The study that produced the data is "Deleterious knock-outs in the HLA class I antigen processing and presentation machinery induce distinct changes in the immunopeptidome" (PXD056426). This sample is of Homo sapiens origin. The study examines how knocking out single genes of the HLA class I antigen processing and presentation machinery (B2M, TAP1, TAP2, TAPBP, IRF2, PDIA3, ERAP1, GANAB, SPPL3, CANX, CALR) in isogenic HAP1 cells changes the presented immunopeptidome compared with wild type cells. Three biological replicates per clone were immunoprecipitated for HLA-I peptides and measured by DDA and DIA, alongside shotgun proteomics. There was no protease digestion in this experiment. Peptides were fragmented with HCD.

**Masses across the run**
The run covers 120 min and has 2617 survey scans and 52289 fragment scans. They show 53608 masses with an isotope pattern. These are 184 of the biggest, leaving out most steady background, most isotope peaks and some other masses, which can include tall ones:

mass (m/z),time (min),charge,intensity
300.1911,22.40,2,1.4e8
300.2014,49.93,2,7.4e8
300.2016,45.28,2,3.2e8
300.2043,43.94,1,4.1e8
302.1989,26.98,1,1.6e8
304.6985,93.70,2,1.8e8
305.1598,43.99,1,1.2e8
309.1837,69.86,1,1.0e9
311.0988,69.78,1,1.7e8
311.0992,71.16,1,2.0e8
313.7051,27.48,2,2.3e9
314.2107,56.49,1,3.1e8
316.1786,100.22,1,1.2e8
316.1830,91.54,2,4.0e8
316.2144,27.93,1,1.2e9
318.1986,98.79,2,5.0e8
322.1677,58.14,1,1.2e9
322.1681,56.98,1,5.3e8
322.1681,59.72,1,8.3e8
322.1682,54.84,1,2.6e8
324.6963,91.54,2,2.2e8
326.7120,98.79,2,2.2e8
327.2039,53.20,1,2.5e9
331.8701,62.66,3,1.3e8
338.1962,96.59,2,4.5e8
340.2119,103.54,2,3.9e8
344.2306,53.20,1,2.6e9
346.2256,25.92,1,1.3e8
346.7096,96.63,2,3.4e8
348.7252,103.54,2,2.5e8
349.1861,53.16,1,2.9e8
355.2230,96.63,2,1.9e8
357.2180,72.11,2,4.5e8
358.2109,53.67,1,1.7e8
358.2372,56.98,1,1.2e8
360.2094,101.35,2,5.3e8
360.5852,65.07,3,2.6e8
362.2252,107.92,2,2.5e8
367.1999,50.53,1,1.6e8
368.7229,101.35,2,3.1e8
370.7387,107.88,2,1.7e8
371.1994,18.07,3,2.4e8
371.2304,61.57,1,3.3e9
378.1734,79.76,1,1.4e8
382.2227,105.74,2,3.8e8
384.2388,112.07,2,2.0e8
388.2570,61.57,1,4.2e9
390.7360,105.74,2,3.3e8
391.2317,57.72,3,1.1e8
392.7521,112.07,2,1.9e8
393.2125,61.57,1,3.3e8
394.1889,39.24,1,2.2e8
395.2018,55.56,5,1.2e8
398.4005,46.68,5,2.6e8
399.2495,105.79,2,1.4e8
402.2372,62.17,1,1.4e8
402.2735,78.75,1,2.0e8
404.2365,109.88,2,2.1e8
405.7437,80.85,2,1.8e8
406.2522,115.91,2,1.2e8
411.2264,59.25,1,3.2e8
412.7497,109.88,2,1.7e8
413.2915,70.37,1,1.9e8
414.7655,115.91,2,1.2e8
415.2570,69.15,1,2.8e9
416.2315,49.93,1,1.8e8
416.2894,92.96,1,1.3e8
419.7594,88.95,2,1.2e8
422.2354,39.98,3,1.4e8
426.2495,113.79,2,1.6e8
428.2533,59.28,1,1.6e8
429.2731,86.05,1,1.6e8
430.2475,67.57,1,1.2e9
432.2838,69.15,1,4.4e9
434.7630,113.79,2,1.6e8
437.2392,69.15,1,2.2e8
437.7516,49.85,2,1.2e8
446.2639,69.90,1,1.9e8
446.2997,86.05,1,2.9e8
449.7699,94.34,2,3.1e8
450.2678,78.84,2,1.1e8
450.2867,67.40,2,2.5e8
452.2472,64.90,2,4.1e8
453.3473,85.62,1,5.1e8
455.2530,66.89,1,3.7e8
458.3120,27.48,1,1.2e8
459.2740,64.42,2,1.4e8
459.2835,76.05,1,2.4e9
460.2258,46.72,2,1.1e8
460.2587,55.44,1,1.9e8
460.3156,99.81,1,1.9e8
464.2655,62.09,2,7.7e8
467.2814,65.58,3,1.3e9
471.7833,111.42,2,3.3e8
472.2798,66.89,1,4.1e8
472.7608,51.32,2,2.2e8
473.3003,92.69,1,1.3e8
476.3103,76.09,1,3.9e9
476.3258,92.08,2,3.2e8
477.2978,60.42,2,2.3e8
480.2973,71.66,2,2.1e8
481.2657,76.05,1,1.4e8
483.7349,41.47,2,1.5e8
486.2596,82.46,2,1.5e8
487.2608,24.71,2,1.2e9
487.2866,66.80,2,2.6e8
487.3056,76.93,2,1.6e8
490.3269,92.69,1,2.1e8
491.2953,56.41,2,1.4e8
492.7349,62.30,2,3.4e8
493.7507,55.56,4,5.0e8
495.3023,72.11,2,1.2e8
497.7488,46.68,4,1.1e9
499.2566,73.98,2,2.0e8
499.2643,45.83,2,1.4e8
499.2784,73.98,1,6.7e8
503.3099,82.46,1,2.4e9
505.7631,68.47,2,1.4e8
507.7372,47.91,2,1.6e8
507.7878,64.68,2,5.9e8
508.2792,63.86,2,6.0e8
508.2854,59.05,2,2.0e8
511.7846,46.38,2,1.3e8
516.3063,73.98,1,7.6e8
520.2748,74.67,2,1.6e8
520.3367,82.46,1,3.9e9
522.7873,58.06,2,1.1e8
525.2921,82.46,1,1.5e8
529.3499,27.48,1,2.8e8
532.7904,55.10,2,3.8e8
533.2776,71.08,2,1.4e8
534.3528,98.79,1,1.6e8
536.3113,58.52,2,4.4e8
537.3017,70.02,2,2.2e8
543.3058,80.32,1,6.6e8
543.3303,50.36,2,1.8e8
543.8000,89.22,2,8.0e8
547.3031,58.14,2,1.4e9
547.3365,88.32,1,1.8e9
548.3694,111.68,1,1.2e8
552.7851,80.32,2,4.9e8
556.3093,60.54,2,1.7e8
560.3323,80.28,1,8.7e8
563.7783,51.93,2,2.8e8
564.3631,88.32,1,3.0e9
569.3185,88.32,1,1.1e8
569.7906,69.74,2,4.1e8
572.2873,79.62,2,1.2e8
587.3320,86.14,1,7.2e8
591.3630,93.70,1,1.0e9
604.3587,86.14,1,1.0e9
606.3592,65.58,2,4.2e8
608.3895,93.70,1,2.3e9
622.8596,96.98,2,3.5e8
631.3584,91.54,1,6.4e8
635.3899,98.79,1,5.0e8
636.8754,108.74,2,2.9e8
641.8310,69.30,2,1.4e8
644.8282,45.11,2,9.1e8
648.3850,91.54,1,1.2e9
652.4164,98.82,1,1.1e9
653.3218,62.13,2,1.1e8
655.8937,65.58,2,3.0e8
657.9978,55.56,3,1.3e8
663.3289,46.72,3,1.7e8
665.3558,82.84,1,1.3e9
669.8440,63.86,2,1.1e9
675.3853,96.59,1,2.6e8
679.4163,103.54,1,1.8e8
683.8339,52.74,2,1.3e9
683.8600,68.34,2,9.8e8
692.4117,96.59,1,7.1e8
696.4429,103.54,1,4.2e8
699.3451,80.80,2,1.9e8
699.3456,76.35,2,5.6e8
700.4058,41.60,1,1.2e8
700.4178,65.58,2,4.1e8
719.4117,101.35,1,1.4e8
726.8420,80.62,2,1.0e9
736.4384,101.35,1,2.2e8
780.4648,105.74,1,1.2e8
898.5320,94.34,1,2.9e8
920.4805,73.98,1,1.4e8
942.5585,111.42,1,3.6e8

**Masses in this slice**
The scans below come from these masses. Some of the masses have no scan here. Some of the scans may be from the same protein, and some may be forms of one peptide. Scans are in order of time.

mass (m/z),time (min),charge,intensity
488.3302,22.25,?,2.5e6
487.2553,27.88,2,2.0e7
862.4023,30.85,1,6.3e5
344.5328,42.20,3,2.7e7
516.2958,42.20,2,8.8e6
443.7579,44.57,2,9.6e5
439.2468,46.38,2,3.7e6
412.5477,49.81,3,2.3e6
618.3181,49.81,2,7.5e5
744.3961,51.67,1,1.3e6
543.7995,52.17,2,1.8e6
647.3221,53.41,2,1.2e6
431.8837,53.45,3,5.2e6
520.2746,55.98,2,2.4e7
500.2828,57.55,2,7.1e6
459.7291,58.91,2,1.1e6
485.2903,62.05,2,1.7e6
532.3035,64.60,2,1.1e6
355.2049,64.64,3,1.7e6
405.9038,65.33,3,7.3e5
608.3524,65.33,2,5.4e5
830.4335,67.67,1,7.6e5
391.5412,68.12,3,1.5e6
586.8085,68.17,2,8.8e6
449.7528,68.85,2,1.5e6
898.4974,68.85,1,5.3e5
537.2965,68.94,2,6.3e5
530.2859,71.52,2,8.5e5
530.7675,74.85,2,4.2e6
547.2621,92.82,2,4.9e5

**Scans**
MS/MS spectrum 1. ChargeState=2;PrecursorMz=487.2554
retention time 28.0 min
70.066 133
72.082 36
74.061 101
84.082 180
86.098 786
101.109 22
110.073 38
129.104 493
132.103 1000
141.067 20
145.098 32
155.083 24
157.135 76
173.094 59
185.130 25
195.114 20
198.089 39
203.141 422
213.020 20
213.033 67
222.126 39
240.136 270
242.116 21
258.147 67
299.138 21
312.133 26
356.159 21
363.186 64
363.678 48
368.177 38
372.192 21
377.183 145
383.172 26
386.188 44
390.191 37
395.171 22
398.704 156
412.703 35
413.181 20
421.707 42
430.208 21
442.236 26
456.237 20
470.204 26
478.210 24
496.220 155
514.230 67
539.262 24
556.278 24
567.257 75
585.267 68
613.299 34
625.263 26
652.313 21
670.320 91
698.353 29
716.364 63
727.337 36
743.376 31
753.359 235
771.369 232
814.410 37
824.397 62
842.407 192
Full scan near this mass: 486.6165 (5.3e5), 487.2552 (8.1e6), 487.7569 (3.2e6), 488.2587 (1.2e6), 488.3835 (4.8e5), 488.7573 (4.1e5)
Candidates, best first:
  KEPSGGGGTAL - firm
From: mRNA decay activator protein ZFP36L2 (ZFP36L2, P47974)
Identified fragments:
- 70.066: immonium P
- 74.061: immonium T
- 84.082: immonium K-NH3
- 86.098: immonium L/I
- 101.109: a(1)
- 132.103: y(1)
- 145.098: int TA-CO
- 155.083: int TA-H2O
- 173.094: int TA
- 185.130: y(2)-H2O
- 203.141: y(2)
- 240.136: b(2)-H2O
- 242.116: int PSG
- 258.147: b(2)
- 299.138: int PSGG
- 356.159: int PSGGG
- 377.183: b(9)-H2O^2
- 386.188: b(9)^2
- 412.703: b(10)-H2O^2
- 413.181: int PSGGGG
- 421.707: b(10)^2
- 442.236: b(4)
- 556.278: b(6)
- 613.299: b(7)
- 652.313: b(8)-H2O
- 670.320: b(8)
- 698.353: y(9)-H2O
- 716.364: y(9)
- 743.376: a(9)
- 753.359: b(9)-H2O
- 771.369: b(9)
- 814.410: a(10)
- 824.397: b(10)-H2O
- 842.407: b(10)

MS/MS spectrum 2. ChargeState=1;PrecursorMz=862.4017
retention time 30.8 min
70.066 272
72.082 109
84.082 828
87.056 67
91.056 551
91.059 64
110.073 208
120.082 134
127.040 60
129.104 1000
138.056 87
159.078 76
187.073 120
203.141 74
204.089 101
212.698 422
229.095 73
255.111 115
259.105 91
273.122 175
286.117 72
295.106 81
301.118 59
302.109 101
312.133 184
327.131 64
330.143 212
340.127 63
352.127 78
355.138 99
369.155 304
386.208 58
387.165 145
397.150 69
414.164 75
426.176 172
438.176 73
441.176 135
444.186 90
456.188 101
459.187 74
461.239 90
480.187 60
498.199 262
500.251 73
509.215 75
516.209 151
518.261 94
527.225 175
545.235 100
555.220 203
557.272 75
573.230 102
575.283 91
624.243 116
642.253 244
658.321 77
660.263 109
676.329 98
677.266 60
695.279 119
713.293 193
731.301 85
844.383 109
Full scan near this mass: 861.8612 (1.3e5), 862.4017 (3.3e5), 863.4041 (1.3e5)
Candidates, best first:
  GETGGGGGSAL - firm
From: E3 ubiquitin-protein ligase ARIH1 (ARIH1, Q9Y4X5)
Identified fragments:
- 159.078: a(2)
- 187.073: b(2)
- 203.141: y(2)
- 229.095: int GGGG
- 259.105: int GGGS
- 273.122: int TGGG
- 386.208: y(5)-H2O
- 441.176: b(6)-H2O
- 459.187: b(6)
- 461.239: y(6)
- 498.199: b(7)-H2O
- 500.251: y(7)-H2O
- 516.209: b(7)
- 518.261: y(7)
- 545.235: a(8)
- 555.220: b(8)-H2O
- 557.272: y(8)-H2O
- 573.230: b(8)
- 575.283: y(8)
- 642.253: b(9)-H2O
- 658.321: y(9)-H2O
- 660.263: b(9)
- 676.329: y(9)
- 713.293: b(10)-H2O
- 731.301: b(10)
- 844.383: p-H2O

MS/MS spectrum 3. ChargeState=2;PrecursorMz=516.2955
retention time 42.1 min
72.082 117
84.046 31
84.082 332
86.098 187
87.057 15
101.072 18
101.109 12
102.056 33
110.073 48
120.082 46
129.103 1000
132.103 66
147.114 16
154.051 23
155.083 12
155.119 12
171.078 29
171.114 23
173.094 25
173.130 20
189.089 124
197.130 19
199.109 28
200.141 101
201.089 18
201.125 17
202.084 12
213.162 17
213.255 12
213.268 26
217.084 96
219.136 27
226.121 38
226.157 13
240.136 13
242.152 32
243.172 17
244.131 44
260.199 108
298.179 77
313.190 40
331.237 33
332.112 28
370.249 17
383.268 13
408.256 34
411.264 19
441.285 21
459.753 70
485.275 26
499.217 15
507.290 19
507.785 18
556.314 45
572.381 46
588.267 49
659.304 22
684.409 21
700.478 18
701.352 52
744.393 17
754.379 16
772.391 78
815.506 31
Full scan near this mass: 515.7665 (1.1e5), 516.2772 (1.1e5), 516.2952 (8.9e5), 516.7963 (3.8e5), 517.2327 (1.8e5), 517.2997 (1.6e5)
Candidates, best first:
  SEDKGALAKL - firm
From: Large ribosomal subunit protein eL8 (RPL7A, P62424)
Identified fragments:
- 84.046: immonium E-H2O
- 84.082: immonium K-NH3
- 86.098: immonium L/I
- 101.109: immonium K
- 102.056: immonium E
- 132.103: y(1)
- 189.089: a(2)
- 217.084: b(2)
- 242.152: int GAL
- 243.172: y(2)-NH3
- 260.199: y(2)
- 313.190: int GALA
- 331.237: y(3)
- 332.112: b(3)
- 370.249: int KGAL
- 408.256: y(8)^2
- 499.217: b(5)-H2O
- 507.290: p-H2O^2
- 507.785: p-NH3^2
- 572.381: y(6)
- 588.267: b(6)
- 700.478: y(7)
- 701.352: b(7)
- 744.393: a(8)
- 754.379: b(8)-H2O
- 772.391: b(8)
- 815.506: y(8)

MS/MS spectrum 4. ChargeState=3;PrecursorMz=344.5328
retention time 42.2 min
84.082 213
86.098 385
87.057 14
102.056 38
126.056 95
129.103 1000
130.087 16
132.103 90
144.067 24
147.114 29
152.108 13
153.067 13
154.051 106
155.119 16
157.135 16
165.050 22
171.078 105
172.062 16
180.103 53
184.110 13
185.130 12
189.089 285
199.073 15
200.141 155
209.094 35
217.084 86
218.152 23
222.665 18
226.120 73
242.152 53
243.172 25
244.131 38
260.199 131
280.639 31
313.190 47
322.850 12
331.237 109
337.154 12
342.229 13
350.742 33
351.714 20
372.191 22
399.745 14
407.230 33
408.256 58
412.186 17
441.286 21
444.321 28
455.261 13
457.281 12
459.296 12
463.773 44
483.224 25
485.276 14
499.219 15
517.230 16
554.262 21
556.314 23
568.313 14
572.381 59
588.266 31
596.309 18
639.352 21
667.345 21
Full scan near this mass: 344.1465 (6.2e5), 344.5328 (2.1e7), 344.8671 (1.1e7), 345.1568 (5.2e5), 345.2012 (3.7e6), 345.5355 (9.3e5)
The same neutral mass as scan 3, in a different charge state and at about the same time. Recurring here: scan 3's b(2), b(6), y(1), y(2), y(3), y(6) and y(8)^2.
Candidates, best first:
  SEDKGALAKL - firm
From: Large ribosomal subunit protein eL8 (RPL7A, P62424)
Identified fragments:
- 84.082: immonium K-NH3
- 86.098: immonium L/I
- 102.056: immonium E
- 132.103: y(1)
- 189.089: a(2)
- 199.073: b(2)-H2O
- 217.084: b(2)
- 222.665: y(4)^2
- 242.152: int GAL
- 243.172: y(2)-NH3
- 260.199: y(2)
- 313.190: int GALA
- 331.237: y(3)
- 342.229: y(7)-NH3^2
- 350.742: y(7)^2
- 372.191: int DKGA
- 399.745: y(8)-NH3^2
- 408.256: y(8)^2
- 444.321: y(4)
- 463.773: y(9)-H2O^2
- 499.219: b(5)-H2O
- 517.230: b(5)
- 572.381: y(6)
- 588.266: b(6)

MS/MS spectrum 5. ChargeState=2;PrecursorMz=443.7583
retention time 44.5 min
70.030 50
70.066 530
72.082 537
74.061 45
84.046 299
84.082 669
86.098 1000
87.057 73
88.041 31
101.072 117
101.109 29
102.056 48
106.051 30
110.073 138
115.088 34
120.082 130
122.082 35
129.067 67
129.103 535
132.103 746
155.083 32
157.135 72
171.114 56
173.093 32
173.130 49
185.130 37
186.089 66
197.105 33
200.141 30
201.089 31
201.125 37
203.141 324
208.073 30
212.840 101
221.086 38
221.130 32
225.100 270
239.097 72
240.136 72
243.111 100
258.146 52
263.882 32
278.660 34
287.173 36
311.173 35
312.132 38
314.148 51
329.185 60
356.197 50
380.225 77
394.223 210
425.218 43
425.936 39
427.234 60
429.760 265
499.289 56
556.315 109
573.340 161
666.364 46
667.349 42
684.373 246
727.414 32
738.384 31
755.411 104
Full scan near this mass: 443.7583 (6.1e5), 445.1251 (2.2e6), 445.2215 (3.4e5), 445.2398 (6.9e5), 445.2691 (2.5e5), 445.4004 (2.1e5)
Candidates, best first:
  KEALGGQAL - firm
From: Heterogeneous nuclear ribonucleoprotein U-like protein 1 (HNRNPUL1, Q9BUJ2)
Identified fragments:
- 84.046: immonium E-H2O
- 84.082: immonium K-NH3
- 86.098: immonium L/I
- 101.072: immonium Q
- 101.109: a(1)
- 102.056: immonium E
- 132.103: y(1)
- 185.130: y(2)-H2O
- 203.141: y(2)
- 240.136: b(2)-H2O
- 243.111: int GGQ
- 258.146: b(2)
- 278.660: b(6)^2
- 311.173: b(3)-H2O
- 314.148: int GGQA
- 329.185: b(3)
- 356.197: int LGGQ
- 499.289: b(5)
- 556.315: b(6)
- 666.364: b(7)-H2O
- 667.349: b(7)-NH3
- 684.373: b(7)
- 727.414: a(8)
- 738.384: b(8)-NH3
- 755.411: b(8)

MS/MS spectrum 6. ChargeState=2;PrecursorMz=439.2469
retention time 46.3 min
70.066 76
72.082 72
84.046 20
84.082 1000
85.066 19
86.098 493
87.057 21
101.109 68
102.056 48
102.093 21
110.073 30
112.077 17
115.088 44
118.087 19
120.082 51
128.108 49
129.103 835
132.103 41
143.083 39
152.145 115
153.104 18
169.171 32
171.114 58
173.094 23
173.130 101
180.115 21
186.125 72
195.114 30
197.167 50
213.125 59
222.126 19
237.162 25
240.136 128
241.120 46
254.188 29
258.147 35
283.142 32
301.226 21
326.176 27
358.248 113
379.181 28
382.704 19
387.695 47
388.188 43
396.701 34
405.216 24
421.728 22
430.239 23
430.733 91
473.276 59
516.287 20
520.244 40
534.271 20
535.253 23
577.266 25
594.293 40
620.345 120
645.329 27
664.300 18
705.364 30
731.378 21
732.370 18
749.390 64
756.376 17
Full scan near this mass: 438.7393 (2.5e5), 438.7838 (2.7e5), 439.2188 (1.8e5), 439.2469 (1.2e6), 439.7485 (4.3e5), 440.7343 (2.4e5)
Candidates, best first: unassigned

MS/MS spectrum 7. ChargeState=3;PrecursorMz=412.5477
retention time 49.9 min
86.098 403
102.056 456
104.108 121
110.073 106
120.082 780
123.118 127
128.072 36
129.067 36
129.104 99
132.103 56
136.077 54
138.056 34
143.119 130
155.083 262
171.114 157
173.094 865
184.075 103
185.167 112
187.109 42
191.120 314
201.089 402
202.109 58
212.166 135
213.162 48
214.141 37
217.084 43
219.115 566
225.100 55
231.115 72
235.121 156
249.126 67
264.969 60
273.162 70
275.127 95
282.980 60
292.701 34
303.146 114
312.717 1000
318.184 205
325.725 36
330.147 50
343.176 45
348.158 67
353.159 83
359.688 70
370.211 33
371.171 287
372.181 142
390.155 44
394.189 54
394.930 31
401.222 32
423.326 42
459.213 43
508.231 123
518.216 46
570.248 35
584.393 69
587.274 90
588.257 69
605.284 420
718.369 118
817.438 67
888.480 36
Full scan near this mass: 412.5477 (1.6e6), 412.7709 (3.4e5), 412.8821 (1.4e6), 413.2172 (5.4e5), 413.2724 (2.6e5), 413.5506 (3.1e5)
Candidates, best first:
  AEFAVLPHHSE-[-0.9840] - firm
From: Extracellular matrix organizing protein FRAS1 (FRAS1, Q86XX4)
Identified fragments:
- 86.098: immonium L/I
- 102.056: immonium E
- 110.073: immonium H
- 120.082: immonium F
- 129.067: y(1)-H2O
- 143.119: int AV-CO
- 171.114: int AV
- 173.094: a(2)
- 185.167: int VL-CO
- 191.120: int FA-CO
- 201.089: b(2)
- 213.162: int VL
- 219.115: int FA
- 225.100: int HS
- 235.121: int PH
- 275.127: int HH
- 303.146: y(5)^2
- 318.184: int FAV
- 330.147: b(3)-H2O
- 348.158: b(3)
- 353.159: y(3)-H2O
- 359.688: y(6)^2
- 371.171: y(3)
- 372.181: int PHH
- 459.213: int PHHS
- 508.231: y(4)
- 587.274: y(5)-H2O
- 605.284: y(5)
- 718.369: y(6)
- 817.438: y(7)
- 888.480: y(8)

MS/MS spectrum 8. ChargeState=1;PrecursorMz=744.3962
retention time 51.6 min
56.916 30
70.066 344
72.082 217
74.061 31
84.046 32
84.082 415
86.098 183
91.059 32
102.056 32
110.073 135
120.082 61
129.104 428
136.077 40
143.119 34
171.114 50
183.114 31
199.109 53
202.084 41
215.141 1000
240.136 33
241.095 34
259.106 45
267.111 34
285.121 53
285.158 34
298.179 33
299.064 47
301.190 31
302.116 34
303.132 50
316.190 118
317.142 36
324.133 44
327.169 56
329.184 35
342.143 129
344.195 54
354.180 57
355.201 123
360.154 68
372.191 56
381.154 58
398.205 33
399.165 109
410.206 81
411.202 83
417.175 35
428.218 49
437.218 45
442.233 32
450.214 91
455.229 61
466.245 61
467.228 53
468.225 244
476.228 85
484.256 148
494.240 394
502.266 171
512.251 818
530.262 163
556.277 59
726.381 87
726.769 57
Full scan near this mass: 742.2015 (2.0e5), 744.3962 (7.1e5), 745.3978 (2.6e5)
Candidates, best first:
  GLGGSGTPV - firm
From: Phospholipase A2 (PLA2G1B, P04054)
Identified fragments:
- 70.066: immonium P
- 72.082: immonium V
- 74.061: immonium T
- 86.098: immonium L/I
- 143.119: a(2)
- 171.114: b(2)
- 199.109: int TP
- 202.084: int GGS
- 215.141: y(2)
- 259.106: int GGSG
- 285.158: b(4)
- 298.179: y(3)-H2O
- 303.132: int GSGT
- 316.190: y(3)
- 344.195: a(5)
- 354.180: b(5)-H2O
- 355.201: y(4)-H2O
- 372.191: b(5)
- 411.202: b(6)-H2O
- 442.233: y(5)-H2O
- 502.266: a(7)
- 512.251: b(7)-H2O
- 530.262: b(7)
- 556.277: y(7)-H2O
- 726.381: p-H2O

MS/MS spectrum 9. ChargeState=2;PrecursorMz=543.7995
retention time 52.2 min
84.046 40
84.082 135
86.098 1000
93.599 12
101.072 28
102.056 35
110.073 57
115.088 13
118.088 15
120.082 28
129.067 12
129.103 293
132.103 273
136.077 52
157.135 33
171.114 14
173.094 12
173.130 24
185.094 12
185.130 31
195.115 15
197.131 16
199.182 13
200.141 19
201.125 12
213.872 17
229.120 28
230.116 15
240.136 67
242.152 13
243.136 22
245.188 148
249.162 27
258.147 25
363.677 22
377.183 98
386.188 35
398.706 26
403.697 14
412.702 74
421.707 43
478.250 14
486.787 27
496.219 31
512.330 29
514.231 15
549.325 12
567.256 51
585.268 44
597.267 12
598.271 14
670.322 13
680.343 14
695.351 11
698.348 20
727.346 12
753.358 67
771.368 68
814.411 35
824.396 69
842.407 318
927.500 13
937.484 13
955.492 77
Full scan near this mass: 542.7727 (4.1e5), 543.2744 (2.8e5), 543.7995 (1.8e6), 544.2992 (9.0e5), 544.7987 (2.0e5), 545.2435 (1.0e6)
Compared with scan 1, this peptide measures about 113.09 Da heavier. Recurring here: scan 1's b(2), b(8), b(9), b(9)^2, b(10), b(10)^2 and y(1).
Candidates, best first:
  KEPSGGGGTALL - good
From: mRNA decay activator protein ZFP36L2 (ZFP36L2, P47974)
Identified fragments:
- 84.046: immonium E-H2O
- 84.082: immonium K-NH3
- 86.098: immonium L/I
- 102.056: immonium E
- 132.103: y(1)
- 157.135: int AL-CO
- 173.094: int TA
- 185.094: int PS
- 185.130: int AL
- 230.116: int GTA
- 240.136: b(2)-H2O
- 245.188: y(2)
- 258.147: b(2)
- 377.183: b(9)-H2O^2
- 386.188: b(9)^2
- 412.702: b(10)-H2O^2
- 421.707: b(10)^2
- 478.250: b(11)^2
- 670.322: b(8)
- 753.358: b(9)-H2O
- 771.368: b(9)
- 814.411: a(10)
- 824.396: b(10)-H2O
- 842.407: b(10)
- 927.500: a(11)
- 937.484: b(11)-H2O
- 955.492: b(11)

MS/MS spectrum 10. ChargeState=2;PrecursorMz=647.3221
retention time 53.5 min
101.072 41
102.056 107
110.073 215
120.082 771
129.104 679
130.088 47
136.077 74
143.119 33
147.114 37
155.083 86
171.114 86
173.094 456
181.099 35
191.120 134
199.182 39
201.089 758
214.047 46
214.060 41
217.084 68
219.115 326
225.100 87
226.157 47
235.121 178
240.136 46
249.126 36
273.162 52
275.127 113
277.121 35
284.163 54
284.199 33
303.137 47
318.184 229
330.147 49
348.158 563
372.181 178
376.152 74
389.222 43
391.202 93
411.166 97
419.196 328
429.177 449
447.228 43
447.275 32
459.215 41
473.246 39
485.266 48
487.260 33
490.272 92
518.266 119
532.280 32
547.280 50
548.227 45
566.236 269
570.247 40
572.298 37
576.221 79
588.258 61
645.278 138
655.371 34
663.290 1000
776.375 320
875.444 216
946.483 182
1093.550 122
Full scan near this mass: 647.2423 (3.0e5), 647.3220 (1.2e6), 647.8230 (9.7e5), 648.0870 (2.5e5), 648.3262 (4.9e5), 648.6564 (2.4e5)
Compared with scan 7, the neutral mass is about 58.01 Da heavier. Shared peaks include scan 7's b(2) and b(3). Shifted by that mass: that scan's y(3) to 429.177 (y(4) here), y(4) to 566.236 (y(5) here), y(5) to 663.290 (y(6) here), y(6) to 776.375 (y(7) here), y(7) to 875.444 (y(8) here).
Candidates, best first:
  AEFAVLPHHSEG - firm
From: Extracellular matrix organizing protein FRAS1 (FRAS1, Q86XX4)
Identified fragments:
- 102.056: immonium E
- 110.073: immonium H
- 120.082: immonium F
- 143.119: int AV-CO
- 171.114: int AV
- 173.094: a(2)
- 191.120: int FA-CO
- 201.089: b(2)
- 217.084: int SE
- 219.115: int FA
- 225.100: int HS
- 235.121: int PH
- 249.126: int EF-CO
- 275.127: int HH
- 277.121: int EF
- 284.199: int AVL
- 318.184: int FAV
- 330.147: b(3)-H2O
- 348.158: b(3)
- 372.181: int PHH
- 391.202: a(4)
- 411.166: y(4)-H2O
- 419.196: b(4)
- 429.177: y(4)
- 447.228: int EFAV
- 447.275: int VLPH
- 459.215: int PHHS
- 485.266: int LPHH
- 490.272: a(5)
- 518.266: b(5)
- 547.280: y(10)^2
- 548.227: y(5)-H2O
- 566.236: y(5)
- 588.258: int PHHSE
- 645.278: y(6)-H2O
- 663.290: y(6)
- 776.375: y(7)
- 875.444: y(8)
- 946.483: y(9)
- 1093.550: y(10)

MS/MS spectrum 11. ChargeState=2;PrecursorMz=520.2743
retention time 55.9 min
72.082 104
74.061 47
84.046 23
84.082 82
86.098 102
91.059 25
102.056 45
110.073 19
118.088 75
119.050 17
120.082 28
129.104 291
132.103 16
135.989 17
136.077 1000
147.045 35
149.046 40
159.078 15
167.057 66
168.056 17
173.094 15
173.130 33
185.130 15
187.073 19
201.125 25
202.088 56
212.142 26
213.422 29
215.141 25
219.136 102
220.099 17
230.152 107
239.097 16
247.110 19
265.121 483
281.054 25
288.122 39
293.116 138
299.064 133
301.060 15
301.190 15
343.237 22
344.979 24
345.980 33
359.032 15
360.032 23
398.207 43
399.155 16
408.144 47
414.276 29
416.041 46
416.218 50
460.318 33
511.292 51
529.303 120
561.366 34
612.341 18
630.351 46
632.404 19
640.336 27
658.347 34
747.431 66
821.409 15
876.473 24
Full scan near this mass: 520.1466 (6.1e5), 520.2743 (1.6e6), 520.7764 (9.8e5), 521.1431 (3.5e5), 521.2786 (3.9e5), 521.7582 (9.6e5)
Candidates, best first:
  YEDATKITV - firm
From: Replication protein A 70 kDa DNA-binding subunit (RPA1, P27694)
Identified fragments:
- 72.082: immonium V
- 74.061: immonium T
- 84.046: immonium E-H2O
- 84.082: immonium K-NH3
- 86.098: immonium L/I
- 102.056: immonium E
- 118.088: y(1)
- 136.077: immonium Y
- 159.078: int DA-CO
- 173.094: int AT
- 187.073: int DA
- 201.125: y(2)-H2O
- 212.142: int TK-H2O
- 215.141: int IT
- 219.136: y(2)
- 230.152: int TK
- 265.121: a(2)
- 288.122: int DAT
- 293.116: b(2)
- 301.190: int ATK
- 343.237: int TKI
- 408.144: b(3)
- 414.276: int ATKI
- 416.218: int DATK
- 460.318: y(4)
- 561.366: y(5)
- 632.404: y(6)
- 747.431: y(7)
- 821.409: b(7)
- 876.473: y(8)

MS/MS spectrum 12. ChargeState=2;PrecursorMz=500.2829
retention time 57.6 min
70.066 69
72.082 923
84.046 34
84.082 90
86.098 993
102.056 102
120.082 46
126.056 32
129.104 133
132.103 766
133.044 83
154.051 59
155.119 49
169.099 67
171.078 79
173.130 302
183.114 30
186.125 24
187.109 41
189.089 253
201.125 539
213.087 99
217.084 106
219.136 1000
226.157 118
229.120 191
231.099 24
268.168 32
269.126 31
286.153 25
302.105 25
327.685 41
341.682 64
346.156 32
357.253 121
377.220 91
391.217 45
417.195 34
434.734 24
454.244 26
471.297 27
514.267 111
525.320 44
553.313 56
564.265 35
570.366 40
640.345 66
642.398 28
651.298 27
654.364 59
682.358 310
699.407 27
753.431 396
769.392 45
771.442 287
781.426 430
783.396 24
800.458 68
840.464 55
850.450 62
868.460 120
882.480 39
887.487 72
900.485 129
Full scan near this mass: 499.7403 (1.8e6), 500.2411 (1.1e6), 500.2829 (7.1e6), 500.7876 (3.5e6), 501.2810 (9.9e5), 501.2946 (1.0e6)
Candidates, best first:
  VEERPAVSL - firm
From: Serine/arginine repetitive matrix protein 2 (SRRM2, Q9UQ35)
Identified fragments:
- 70.066: immonium P
- 72.082: immonium V
- 84.046: immonium E-H2O
- 86.098: immonium L/I
- 102.056: immonium E
- 132.103: y(1)
- 169.099: int PA
- 187.109: int VS
- 201.125: a(2)
- 219.136: y(2)
- 229.120: b(2)
- 268.168: int PAV
- 286.153: int ER
- 341.682: b(6)^2
- 377.220: y(7)-H2O^2
- 391.217: b(7)^2
- 434.734: b(8)^2
- 454.244: int ERPA
- 514.267: b(4)
- 642.398: y(6)
- 654.364: a(6)
- 682.358: b(6)
- 753.431: y(7)-H2O
- 771.442: y(7)
- 781.426: b(7)
- 840.464: a(8)
- 850.450: b(8)-H2O
- 868.460: b(8)
- 882.480: y(8)-H2O
- 900.485: y(8)

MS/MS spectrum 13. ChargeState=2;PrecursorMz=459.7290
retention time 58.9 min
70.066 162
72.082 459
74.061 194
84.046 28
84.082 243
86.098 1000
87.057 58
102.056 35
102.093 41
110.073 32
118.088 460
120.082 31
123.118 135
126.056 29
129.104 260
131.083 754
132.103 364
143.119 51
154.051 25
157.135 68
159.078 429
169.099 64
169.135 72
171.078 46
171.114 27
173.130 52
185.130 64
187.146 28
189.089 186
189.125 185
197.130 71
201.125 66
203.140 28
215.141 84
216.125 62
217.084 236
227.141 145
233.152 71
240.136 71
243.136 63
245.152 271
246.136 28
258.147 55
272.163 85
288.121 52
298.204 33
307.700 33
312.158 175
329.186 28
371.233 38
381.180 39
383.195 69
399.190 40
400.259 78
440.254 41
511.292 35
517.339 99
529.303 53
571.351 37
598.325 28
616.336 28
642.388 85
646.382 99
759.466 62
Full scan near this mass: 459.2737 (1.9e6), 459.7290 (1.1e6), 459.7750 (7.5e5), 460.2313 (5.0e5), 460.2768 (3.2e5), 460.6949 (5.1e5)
Candidates, best first:
  SEAPVDSTL - firm
From: Glutamine and serine-rich protein 1 (QSER1, Q2KHR3)
Identified fragments:
- 70.066: immonium P
- 72.082: immonium V
- 74.061: immonium T
- 84.046: immonium E-H2O
- 86.098: immonium L/I
- 102.056: immonium E
- 132.103: y(1)
- 189.089: a(2)
- 215.141: y(2)-H2O
- 217.084: b(2)
- 233.152: y(2)
- 288.121: b(3)
- 312.158: int PVD
- 383.195: int APVD
- 399.190: int PVDS

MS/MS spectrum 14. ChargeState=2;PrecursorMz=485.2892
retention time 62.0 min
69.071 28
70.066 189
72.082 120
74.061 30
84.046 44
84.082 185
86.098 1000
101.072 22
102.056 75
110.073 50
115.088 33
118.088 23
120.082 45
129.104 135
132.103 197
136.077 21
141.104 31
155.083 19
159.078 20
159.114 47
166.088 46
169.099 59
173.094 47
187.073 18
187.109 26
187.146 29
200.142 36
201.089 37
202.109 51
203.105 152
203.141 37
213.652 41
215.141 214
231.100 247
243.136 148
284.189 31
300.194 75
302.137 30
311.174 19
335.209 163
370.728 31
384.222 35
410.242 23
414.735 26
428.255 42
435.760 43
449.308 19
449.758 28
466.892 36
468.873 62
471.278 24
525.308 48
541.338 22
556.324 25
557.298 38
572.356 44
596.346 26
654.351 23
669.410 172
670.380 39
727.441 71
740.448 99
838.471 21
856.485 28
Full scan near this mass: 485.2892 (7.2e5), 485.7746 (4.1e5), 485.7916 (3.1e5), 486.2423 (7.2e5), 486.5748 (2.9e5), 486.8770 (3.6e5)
Candidates, best first:
  IEAKVEPAL - firm
From: Rhotekin-2 (RTKN2, Q8IZC4)
Identified fragments:
- 70.066: immonium P
- 72.082: immonium V
- 84.046: immonium E-H2O
- 84.082: immonium K-NH3
- 86.098: immonium L/I
- 102.056: immonium E
- 132.103: y(1)
- 141.104: int PA-CO
- 169.099: int PA
- 173.094: int EA-CO
- 200.142: int AK
- 201.089: int EA
- 203.141: y(2)
- 215.141: a(2)
- 243.136: b(2)
- 300.194: y(3)
- 384.222: b(7)^2
- 428.255: int EAKV
- 541.338: b(5)
- 670.380: b(6)
- 727.441: y(7)
- 838.471: b(8)
- 856.485: y(8)

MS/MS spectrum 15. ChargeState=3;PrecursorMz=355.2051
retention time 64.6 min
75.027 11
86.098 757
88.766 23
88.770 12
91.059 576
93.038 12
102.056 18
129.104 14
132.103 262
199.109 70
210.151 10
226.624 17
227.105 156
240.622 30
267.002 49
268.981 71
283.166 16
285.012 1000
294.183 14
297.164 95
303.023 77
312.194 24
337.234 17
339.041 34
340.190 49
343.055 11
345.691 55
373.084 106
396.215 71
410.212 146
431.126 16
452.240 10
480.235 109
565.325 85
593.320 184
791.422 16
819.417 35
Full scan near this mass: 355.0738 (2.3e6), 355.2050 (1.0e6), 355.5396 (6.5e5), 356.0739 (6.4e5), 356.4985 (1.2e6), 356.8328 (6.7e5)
Candidates, best first:
  REGHLPEIL - firm
From: Cystine/glutamate transporter (SLC7A11, Q9UPY5)
Identified fragments:
- 86.098: immonium L/I
- 102.056: immonium E
- 132.103: y(1)
- 240.622: b(4)^2
- 297.164: b(5)^2
- 340.190: int LPE
- 345.691: b(6)^2
- 410.212: b(7)^2
- 452.240: a(4)
- 480.235: b(4)
- 565.325: a(5)
- 593.320: b(5)
- 791.422: a(7)
- 819.417: b(7)

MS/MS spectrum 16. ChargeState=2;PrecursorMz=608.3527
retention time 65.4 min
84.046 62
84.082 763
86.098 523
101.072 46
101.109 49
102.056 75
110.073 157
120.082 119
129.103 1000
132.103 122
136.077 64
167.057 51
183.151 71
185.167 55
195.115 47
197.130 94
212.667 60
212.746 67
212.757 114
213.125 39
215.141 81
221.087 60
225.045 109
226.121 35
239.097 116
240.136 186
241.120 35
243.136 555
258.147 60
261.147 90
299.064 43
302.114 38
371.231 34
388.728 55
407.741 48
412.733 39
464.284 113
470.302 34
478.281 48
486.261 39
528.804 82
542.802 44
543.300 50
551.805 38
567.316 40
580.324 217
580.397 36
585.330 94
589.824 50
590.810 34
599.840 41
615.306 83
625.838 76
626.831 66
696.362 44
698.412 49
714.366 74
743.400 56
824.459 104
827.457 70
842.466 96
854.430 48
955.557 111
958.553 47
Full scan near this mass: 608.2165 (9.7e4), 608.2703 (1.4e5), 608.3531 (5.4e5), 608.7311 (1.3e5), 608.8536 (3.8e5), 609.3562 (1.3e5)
Candidates, best first:
  KELEDKVIEL - firm
From: Band 4.1-like protein 3 (EPB41L3, Q9Y2J2)
Identified fragments:
- 84.046: immonium E-H2O
- 84.082: immonium K-NH3
- 86.098: immonium L/I
- 101.109: a(1)
- 102.056: immonium E
- 132.103: y(1)
- 240.136: b(2)-H2O
- 241.120: b(2)-NH3
- 243.136: y(2)-H2O
- 258.147: b(2)
- 261.147: y(2)
- 371.231: b(3)
- 412.733: b(7)-H2O^2
- 470.302: int KVIE
- 478.281: b(8)^2
- 486.261: int LEDK
- 542.802: b(9)^2
- 543.300: b(9)^2 isotope
- 599.840: p-NH3^2
- 615.306: b(5)
- 698.412: y(6)-H2O
- 743.400: b(6)
- 824.459: b(7)-H2O
- 827.457: y(7)-H2O
- 842.466: b(7)
- 955.557: b(8)
- 958.553: y(8)

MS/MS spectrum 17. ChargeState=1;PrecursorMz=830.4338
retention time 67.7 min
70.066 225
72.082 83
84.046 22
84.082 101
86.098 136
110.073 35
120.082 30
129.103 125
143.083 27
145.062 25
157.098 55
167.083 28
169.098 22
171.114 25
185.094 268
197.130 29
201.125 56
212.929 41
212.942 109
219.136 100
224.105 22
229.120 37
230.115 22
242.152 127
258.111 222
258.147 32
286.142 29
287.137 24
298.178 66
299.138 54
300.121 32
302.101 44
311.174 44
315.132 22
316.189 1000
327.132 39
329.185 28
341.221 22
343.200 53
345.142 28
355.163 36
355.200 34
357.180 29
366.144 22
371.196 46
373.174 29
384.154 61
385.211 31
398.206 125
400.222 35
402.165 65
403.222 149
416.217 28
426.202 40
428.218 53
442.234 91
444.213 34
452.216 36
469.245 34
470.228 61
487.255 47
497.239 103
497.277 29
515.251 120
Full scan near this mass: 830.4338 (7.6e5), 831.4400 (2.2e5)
Candidates, best first:
  AADLGSPSL - firm
From: E3 ubiquitin-protein ligase TRIP12 (TRIP12, Q14669)
Identified fragments:
- 70.066: immonium P
- 86.098: immonium L/I
- 143.083: b(2)
- 145.062: int GS
- 157.098: int SP-CO
- 167.083: int SP-H2O
- 171.114: int LG
- 185.094: int SP
- 201.125: y(2)-H2O
- 219.136: y(2)
- 229.120: int DL
- 230.115: a(3)
- 258.111: b(3)
- 258.147: int LGS
- 286.142: int DLG
- 298.178: y(3)-H2O
- 316.189: y(3)
- 343.200: a(4)
- 355.200: int LGSP
- 357.180: int ADLG
- 371.196: b(4)
- 373.174: int DLGS
- 385.211: y(4)-H2O
- 400.222: a(5)
- 403.222: y(4)
- 428.218: b(5)
- 442.234: y(5)-H2O
- 487.255: a(6)
- 497.239: b(6)-H2O
- 515.251: b(6)

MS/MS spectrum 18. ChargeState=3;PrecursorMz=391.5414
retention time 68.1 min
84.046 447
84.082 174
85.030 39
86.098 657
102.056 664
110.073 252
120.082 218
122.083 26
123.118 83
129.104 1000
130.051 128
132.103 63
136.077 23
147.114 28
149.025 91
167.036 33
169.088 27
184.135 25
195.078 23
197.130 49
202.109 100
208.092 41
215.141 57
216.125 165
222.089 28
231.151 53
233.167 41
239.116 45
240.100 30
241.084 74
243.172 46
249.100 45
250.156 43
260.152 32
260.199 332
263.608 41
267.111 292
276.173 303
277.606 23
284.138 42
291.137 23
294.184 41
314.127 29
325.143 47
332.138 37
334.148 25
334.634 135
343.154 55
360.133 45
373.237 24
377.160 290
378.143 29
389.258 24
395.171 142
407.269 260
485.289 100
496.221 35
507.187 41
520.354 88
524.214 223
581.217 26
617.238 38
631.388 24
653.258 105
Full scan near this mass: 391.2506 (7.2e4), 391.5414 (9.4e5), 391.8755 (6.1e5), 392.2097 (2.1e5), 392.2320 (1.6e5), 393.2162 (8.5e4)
Candidates, best first:
  HEQEEIFKL - firm
From: Serine/threonine-protein kinase tousled-like 1 (TLK1, Q9UKI8) (or a close relative)
Identified fragments:
- 84.046: immonium E-H2O
- 84.082: immonium K-NH3
- 86.098: immonium L/I
- 102.056: immonium E
- 110.073: immonium H
- 120.082: immonium F
- 132.103: y(1)
- 239.116: a(2)
- 243.172: y(2)-NH3
- 249.100: b(2)-H2O
- 260.152: y(6)^3
- 260.199: y(2)
- 267.111: b(2)
- 276.173: int FK
- 377.160: b(3)-H2O
- 378.143: b(3)-NH3
- 389.258: y(3)-H2O
- 395.171: b(3)
- 407.269: y(3)
- 496.221: a(4)
- 507.187: b(4)-NH3
- 520.354: y(4)
- 524.214: b(4)
- 631.388: y(5)-H2O
- 653.258: b(5)

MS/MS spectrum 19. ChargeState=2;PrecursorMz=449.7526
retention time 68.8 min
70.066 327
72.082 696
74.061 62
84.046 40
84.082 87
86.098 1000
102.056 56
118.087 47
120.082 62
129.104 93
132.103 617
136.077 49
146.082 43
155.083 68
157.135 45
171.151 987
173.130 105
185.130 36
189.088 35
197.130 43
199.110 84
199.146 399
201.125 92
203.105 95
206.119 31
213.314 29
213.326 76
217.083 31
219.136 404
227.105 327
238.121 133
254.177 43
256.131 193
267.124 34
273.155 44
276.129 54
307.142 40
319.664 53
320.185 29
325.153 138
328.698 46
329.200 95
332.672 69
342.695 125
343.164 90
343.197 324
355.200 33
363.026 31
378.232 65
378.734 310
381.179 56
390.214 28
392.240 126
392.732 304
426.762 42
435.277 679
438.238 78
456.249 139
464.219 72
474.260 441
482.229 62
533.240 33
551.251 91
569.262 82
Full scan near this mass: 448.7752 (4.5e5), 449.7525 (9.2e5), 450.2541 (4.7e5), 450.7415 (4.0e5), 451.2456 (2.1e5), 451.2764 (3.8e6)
Candidates, best first:
  VVPEPGTSL - firm
From: Dihydropyrimidinase-related protein 2 (DPYSL2, Q16555)
Identified fragments:
- 70.066: immonium P
- 72.082: immonium V
- 74.061: immonium T
- 84.046: immonium E-H2O
- 86.098: immonium L/I
- 102.056: immonium E
- 132.103: y(1)
- 155.083: int PG
- 171.151: a(2)
- 189.088: int TS
- 197.130: int VP
- 199.110: int PE-CO
- 199.146: b(2)
- 201.125: y(2)-H2O
- 219.136: y(2)
- 227.105: int PE
- 238.121: int PGT-H2O
- 256.131: int PGT
- 320.185: y(3)
- 343.164: int PGTS
- 381.179: int PEPG
- 456.249: y(5)-H2O
- 474.260: y(5)
- 482.229: int PEPGT
- 569.262: int PEPGTS

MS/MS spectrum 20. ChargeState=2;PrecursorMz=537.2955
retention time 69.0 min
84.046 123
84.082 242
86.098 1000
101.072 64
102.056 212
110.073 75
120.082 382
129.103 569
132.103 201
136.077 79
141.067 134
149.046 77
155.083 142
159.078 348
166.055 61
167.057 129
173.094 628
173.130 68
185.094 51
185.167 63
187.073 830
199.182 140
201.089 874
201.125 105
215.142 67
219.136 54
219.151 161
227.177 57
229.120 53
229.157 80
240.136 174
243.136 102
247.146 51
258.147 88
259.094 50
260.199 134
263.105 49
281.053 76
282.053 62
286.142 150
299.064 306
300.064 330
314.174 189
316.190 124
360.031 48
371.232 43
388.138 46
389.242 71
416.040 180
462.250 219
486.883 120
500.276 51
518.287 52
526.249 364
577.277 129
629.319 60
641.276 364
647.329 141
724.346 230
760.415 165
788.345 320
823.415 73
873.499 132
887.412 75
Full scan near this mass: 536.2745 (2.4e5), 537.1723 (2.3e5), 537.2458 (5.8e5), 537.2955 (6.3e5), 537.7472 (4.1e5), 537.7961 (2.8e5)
Candidates, best first:
  AELLEEEKL - firm
From: ADP-ribosylation factor-like protein 3 (ARL3, P36405)
Identified fragments:
- 84.046: immonium E-H2O
- 84.082: immonium K-NH3
- 86.098: immonium L/I
- 102.056: immonium E
- 132.103: y(1)
- 173.094: a(2)
- 201.089: b(2)
- 260.199: y(2)
- 314.174: b(3)
- 371.232: y(3)-H2O
- 388.138: int EEE
- 389.242: y(3)
- 500.276: y(4)-H2O
- 518.287: y(4)
- 629.319: y(5)-H2O
- 647.329: y(5)
- 760.415: y(6)
- 873.499: y(7)

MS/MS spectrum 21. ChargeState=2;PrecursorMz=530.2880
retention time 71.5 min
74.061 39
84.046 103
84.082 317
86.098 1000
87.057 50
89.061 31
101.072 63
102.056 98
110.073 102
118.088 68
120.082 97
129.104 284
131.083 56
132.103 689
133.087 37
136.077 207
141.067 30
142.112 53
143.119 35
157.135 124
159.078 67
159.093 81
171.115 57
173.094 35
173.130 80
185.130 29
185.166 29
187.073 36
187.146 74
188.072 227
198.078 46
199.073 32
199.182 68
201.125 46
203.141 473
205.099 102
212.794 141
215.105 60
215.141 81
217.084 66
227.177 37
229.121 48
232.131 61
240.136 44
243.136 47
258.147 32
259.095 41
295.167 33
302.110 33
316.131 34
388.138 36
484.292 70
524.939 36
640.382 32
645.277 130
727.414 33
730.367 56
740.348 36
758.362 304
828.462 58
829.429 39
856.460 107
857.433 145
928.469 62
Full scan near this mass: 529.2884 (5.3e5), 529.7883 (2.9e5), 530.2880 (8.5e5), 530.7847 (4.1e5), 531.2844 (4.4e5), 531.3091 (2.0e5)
Candidates, best first:
  KEEEELVAL - firm
From: Troponin T, fast skeletal muscle (TNNT3, P45378) (or a close relative)
Identified fragments:
- 84.046: immonium E-H2O
- 84.082: immonium K-NH3
- 86.098: immonium L/I
- 102.056: immonium E
- 132.103: y(1)
- 143.119: int VA-CO
- 171.115: int VA
- 185.130: y(2)-H2O
- 203.141: y(2)
- 215.141: int EL-CO
- 240.136: b(2)-H2O
- 243.136: int EL
- 258.147: b(2)
- 259.095: int EE
- 388.138: int EEE
- 645.277: b(5)
- 730.367: a(6)
- 740.348: b(6)-H2O
- 758.362: b(6)
- 829.429: a(7)
- 857.433: b(7)
- 928.469: b(8)

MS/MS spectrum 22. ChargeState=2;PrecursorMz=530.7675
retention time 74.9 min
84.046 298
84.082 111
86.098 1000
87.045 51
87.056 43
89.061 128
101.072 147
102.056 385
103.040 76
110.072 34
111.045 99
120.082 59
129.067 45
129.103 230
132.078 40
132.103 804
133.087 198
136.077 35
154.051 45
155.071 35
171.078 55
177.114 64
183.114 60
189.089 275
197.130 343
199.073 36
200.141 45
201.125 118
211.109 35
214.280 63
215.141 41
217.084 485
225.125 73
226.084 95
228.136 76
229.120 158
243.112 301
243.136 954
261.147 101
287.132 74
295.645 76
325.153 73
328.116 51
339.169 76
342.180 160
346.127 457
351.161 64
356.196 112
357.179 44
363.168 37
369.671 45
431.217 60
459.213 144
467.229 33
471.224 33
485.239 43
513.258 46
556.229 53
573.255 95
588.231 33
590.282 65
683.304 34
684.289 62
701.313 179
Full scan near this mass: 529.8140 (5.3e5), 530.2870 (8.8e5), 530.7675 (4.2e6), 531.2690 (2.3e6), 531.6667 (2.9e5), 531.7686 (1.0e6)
Candidates, best first:
  SEEINQVEL - firm
From: SH3 domain-binding protein 5-like (SH3BP5L, Q7L8J4)
Identified fragments:
- 84.046: immonium E-H2O
- 86.098: immonium L/I
- 87.056: immonium N
- 101.072: immonium Q
- 102.056: immonium E
- 132.103: y(1)
- 189.089: a(2)
- 199.073: b(2)-H2O
- 200.141: int IN-CO
- 201.125: int VE-CO
- 211.109: int VE-H2O
- 217.084: b(2)
- 228.136: int IN
- 229.120: int VE
- 243.112: int NQ
- 243.136: y(2)-H2O
- 261.147: y(2)
- 328.116: b(3)-H2O
- 339.169: int EIN-H2O
- 342.180: int NQV
- 346.127: b(3)
- 356.196: int INQ
- 357.179: int EIN
- 431.217: a(4)
- 459.213: b(4)
- 471.224: int NQVE
- 485.239: int EINQ
- 556.229: b(5)-NH3
- 573.255: b(5)
- 683.304: b(6)-H2O
- 684.289: b(6)-NH3
- 701.313: b(6)

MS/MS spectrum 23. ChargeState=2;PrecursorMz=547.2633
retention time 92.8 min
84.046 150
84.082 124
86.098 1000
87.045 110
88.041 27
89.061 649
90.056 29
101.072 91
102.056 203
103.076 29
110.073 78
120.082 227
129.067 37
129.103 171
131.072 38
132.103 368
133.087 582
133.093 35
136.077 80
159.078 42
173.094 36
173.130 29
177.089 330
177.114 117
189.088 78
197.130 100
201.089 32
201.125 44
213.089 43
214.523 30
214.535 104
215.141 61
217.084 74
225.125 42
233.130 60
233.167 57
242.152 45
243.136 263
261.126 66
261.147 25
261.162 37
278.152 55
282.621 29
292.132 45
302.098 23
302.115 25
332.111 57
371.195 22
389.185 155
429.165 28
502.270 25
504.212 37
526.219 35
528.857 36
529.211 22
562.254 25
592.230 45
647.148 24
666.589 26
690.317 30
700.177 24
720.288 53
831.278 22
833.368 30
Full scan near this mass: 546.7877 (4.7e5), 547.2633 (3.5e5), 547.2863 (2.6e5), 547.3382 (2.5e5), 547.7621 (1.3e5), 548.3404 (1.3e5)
Candidates, best first:
  SEDPYQLEL - firm
From: Cyclic AMP-responsive element-binding protein 3 (CREB3, O43889)
Identified fragments:
- 84.046: immonium E-H2O
- 86.098: immonium L/I
- 88.041: immonium D
- 101.072: immonium Q
- 102.056: immonium E
- 132.103: y(1)
- 136.077: immonium Y
- 189.088: a(2)
- 217.084: b(2)
- 243.136: y(2)-H2O
- 261.147: y(2)
- 332.111: b(3)
- 371.195: int QLE
- 389.185: int PYQ
- 429.165: b(4)
- 502.270: int PYQL
- 504.212: int DPYQ
- 592.230: b(5)
- 720.288: b(6)
- 833.368: b(7)

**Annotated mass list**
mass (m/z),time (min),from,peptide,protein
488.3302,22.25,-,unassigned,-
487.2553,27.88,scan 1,KEPSGGGGTAL,ZFP36L2
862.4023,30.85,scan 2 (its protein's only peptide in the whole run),GETGGGGGSAL,ARIH1 (rests on one peptide)
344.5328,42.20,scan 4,SEDKGALAKL,RPL7A
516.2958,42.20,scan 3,SEDKGALAKL,RPL7A
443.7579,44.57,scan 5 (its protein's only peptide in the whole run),KEALGGQAL,HNRNPUL1 (rests on one peptide)
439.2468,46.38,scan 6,unassigned,-
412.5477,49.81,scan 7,AEFAVLPHHSE-[-0.9840],FRAS1
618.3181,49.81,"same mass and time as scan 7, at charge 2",AEFAVLPHHSE-[-0.9840],FRAS1
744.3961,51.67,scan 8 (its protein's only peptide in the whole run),GLGGSGTPV,PLA2G1B (rests on one peptide)
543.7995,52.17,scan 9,KEPSGGGGTALL,ZFP36L2
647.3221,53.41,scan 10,AEFAVLPHHSEG,FRAS1
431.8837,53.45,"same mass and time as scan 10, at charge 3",AEFAVLPHHSEG,FRAS1
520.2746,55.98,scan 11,YEDATKITV,RPA1
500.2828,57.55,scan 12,VEERPAVSL,SRRM2
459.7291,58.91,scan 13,SEAPVDSTL,QSER1
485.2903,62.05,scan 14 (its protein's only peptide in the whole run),IEAKVEPAL,RTKN2 (rests on one peptide)
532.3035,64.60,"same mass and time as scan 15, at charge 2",REGHLPEIL,SLC7A11
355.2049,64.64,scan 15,REGHLPEIL,SLC7A11
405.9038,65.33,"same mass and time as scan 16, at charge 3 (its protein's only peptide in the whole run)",KELEDKVIEL,EPB41L3 (rests on one peptide)
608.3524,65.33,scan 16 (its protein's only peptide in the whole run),KELEDKVIEL,EPB41L3 (rests on one peptide)
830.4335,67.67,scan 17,AADLGSPSL,TRIP12
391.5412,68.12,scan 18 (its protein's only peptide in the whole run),HEQEEIFKL,TLK1 (or a close relative) (rests on one peptide)
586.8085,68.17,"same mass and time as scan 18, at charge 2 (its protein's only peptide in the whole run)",HEQEEIFKL,TLK1 (or a close relative) (rests on one peptide)
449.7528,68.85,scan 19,VVPEPGTSL,DPYSL2
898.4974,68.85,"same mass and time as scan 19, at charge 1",VVPEPGTSL,DPYSL2
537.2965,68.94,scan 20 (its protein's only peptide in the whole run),AELLEEEKL,ARL3 (rests on one peptide)
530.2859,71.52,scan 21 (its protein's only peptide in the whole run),KEEEELVAL,TNNT3 (or a close relative) (rests on one peptide)
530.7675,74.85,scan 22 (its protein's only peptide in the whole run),SEEINQVEL,SH3BP5L (rests on one peptide)
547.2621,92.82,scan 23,SEDPYQLEL,CREB3

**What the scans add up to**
- Scans 1 and 9: 2 peptides of mRNA decay activator protein ZFP36L2 (ZFP36L2, P47974). These scans cover residues 102-113 of its 494 residues.
- Scans 7 and 10: 2 peptides of Extracellular matrix organizing protein FRAS1 (FRAS1, Q86XX4). These scans cover residues 15-26 of its 4008 residues.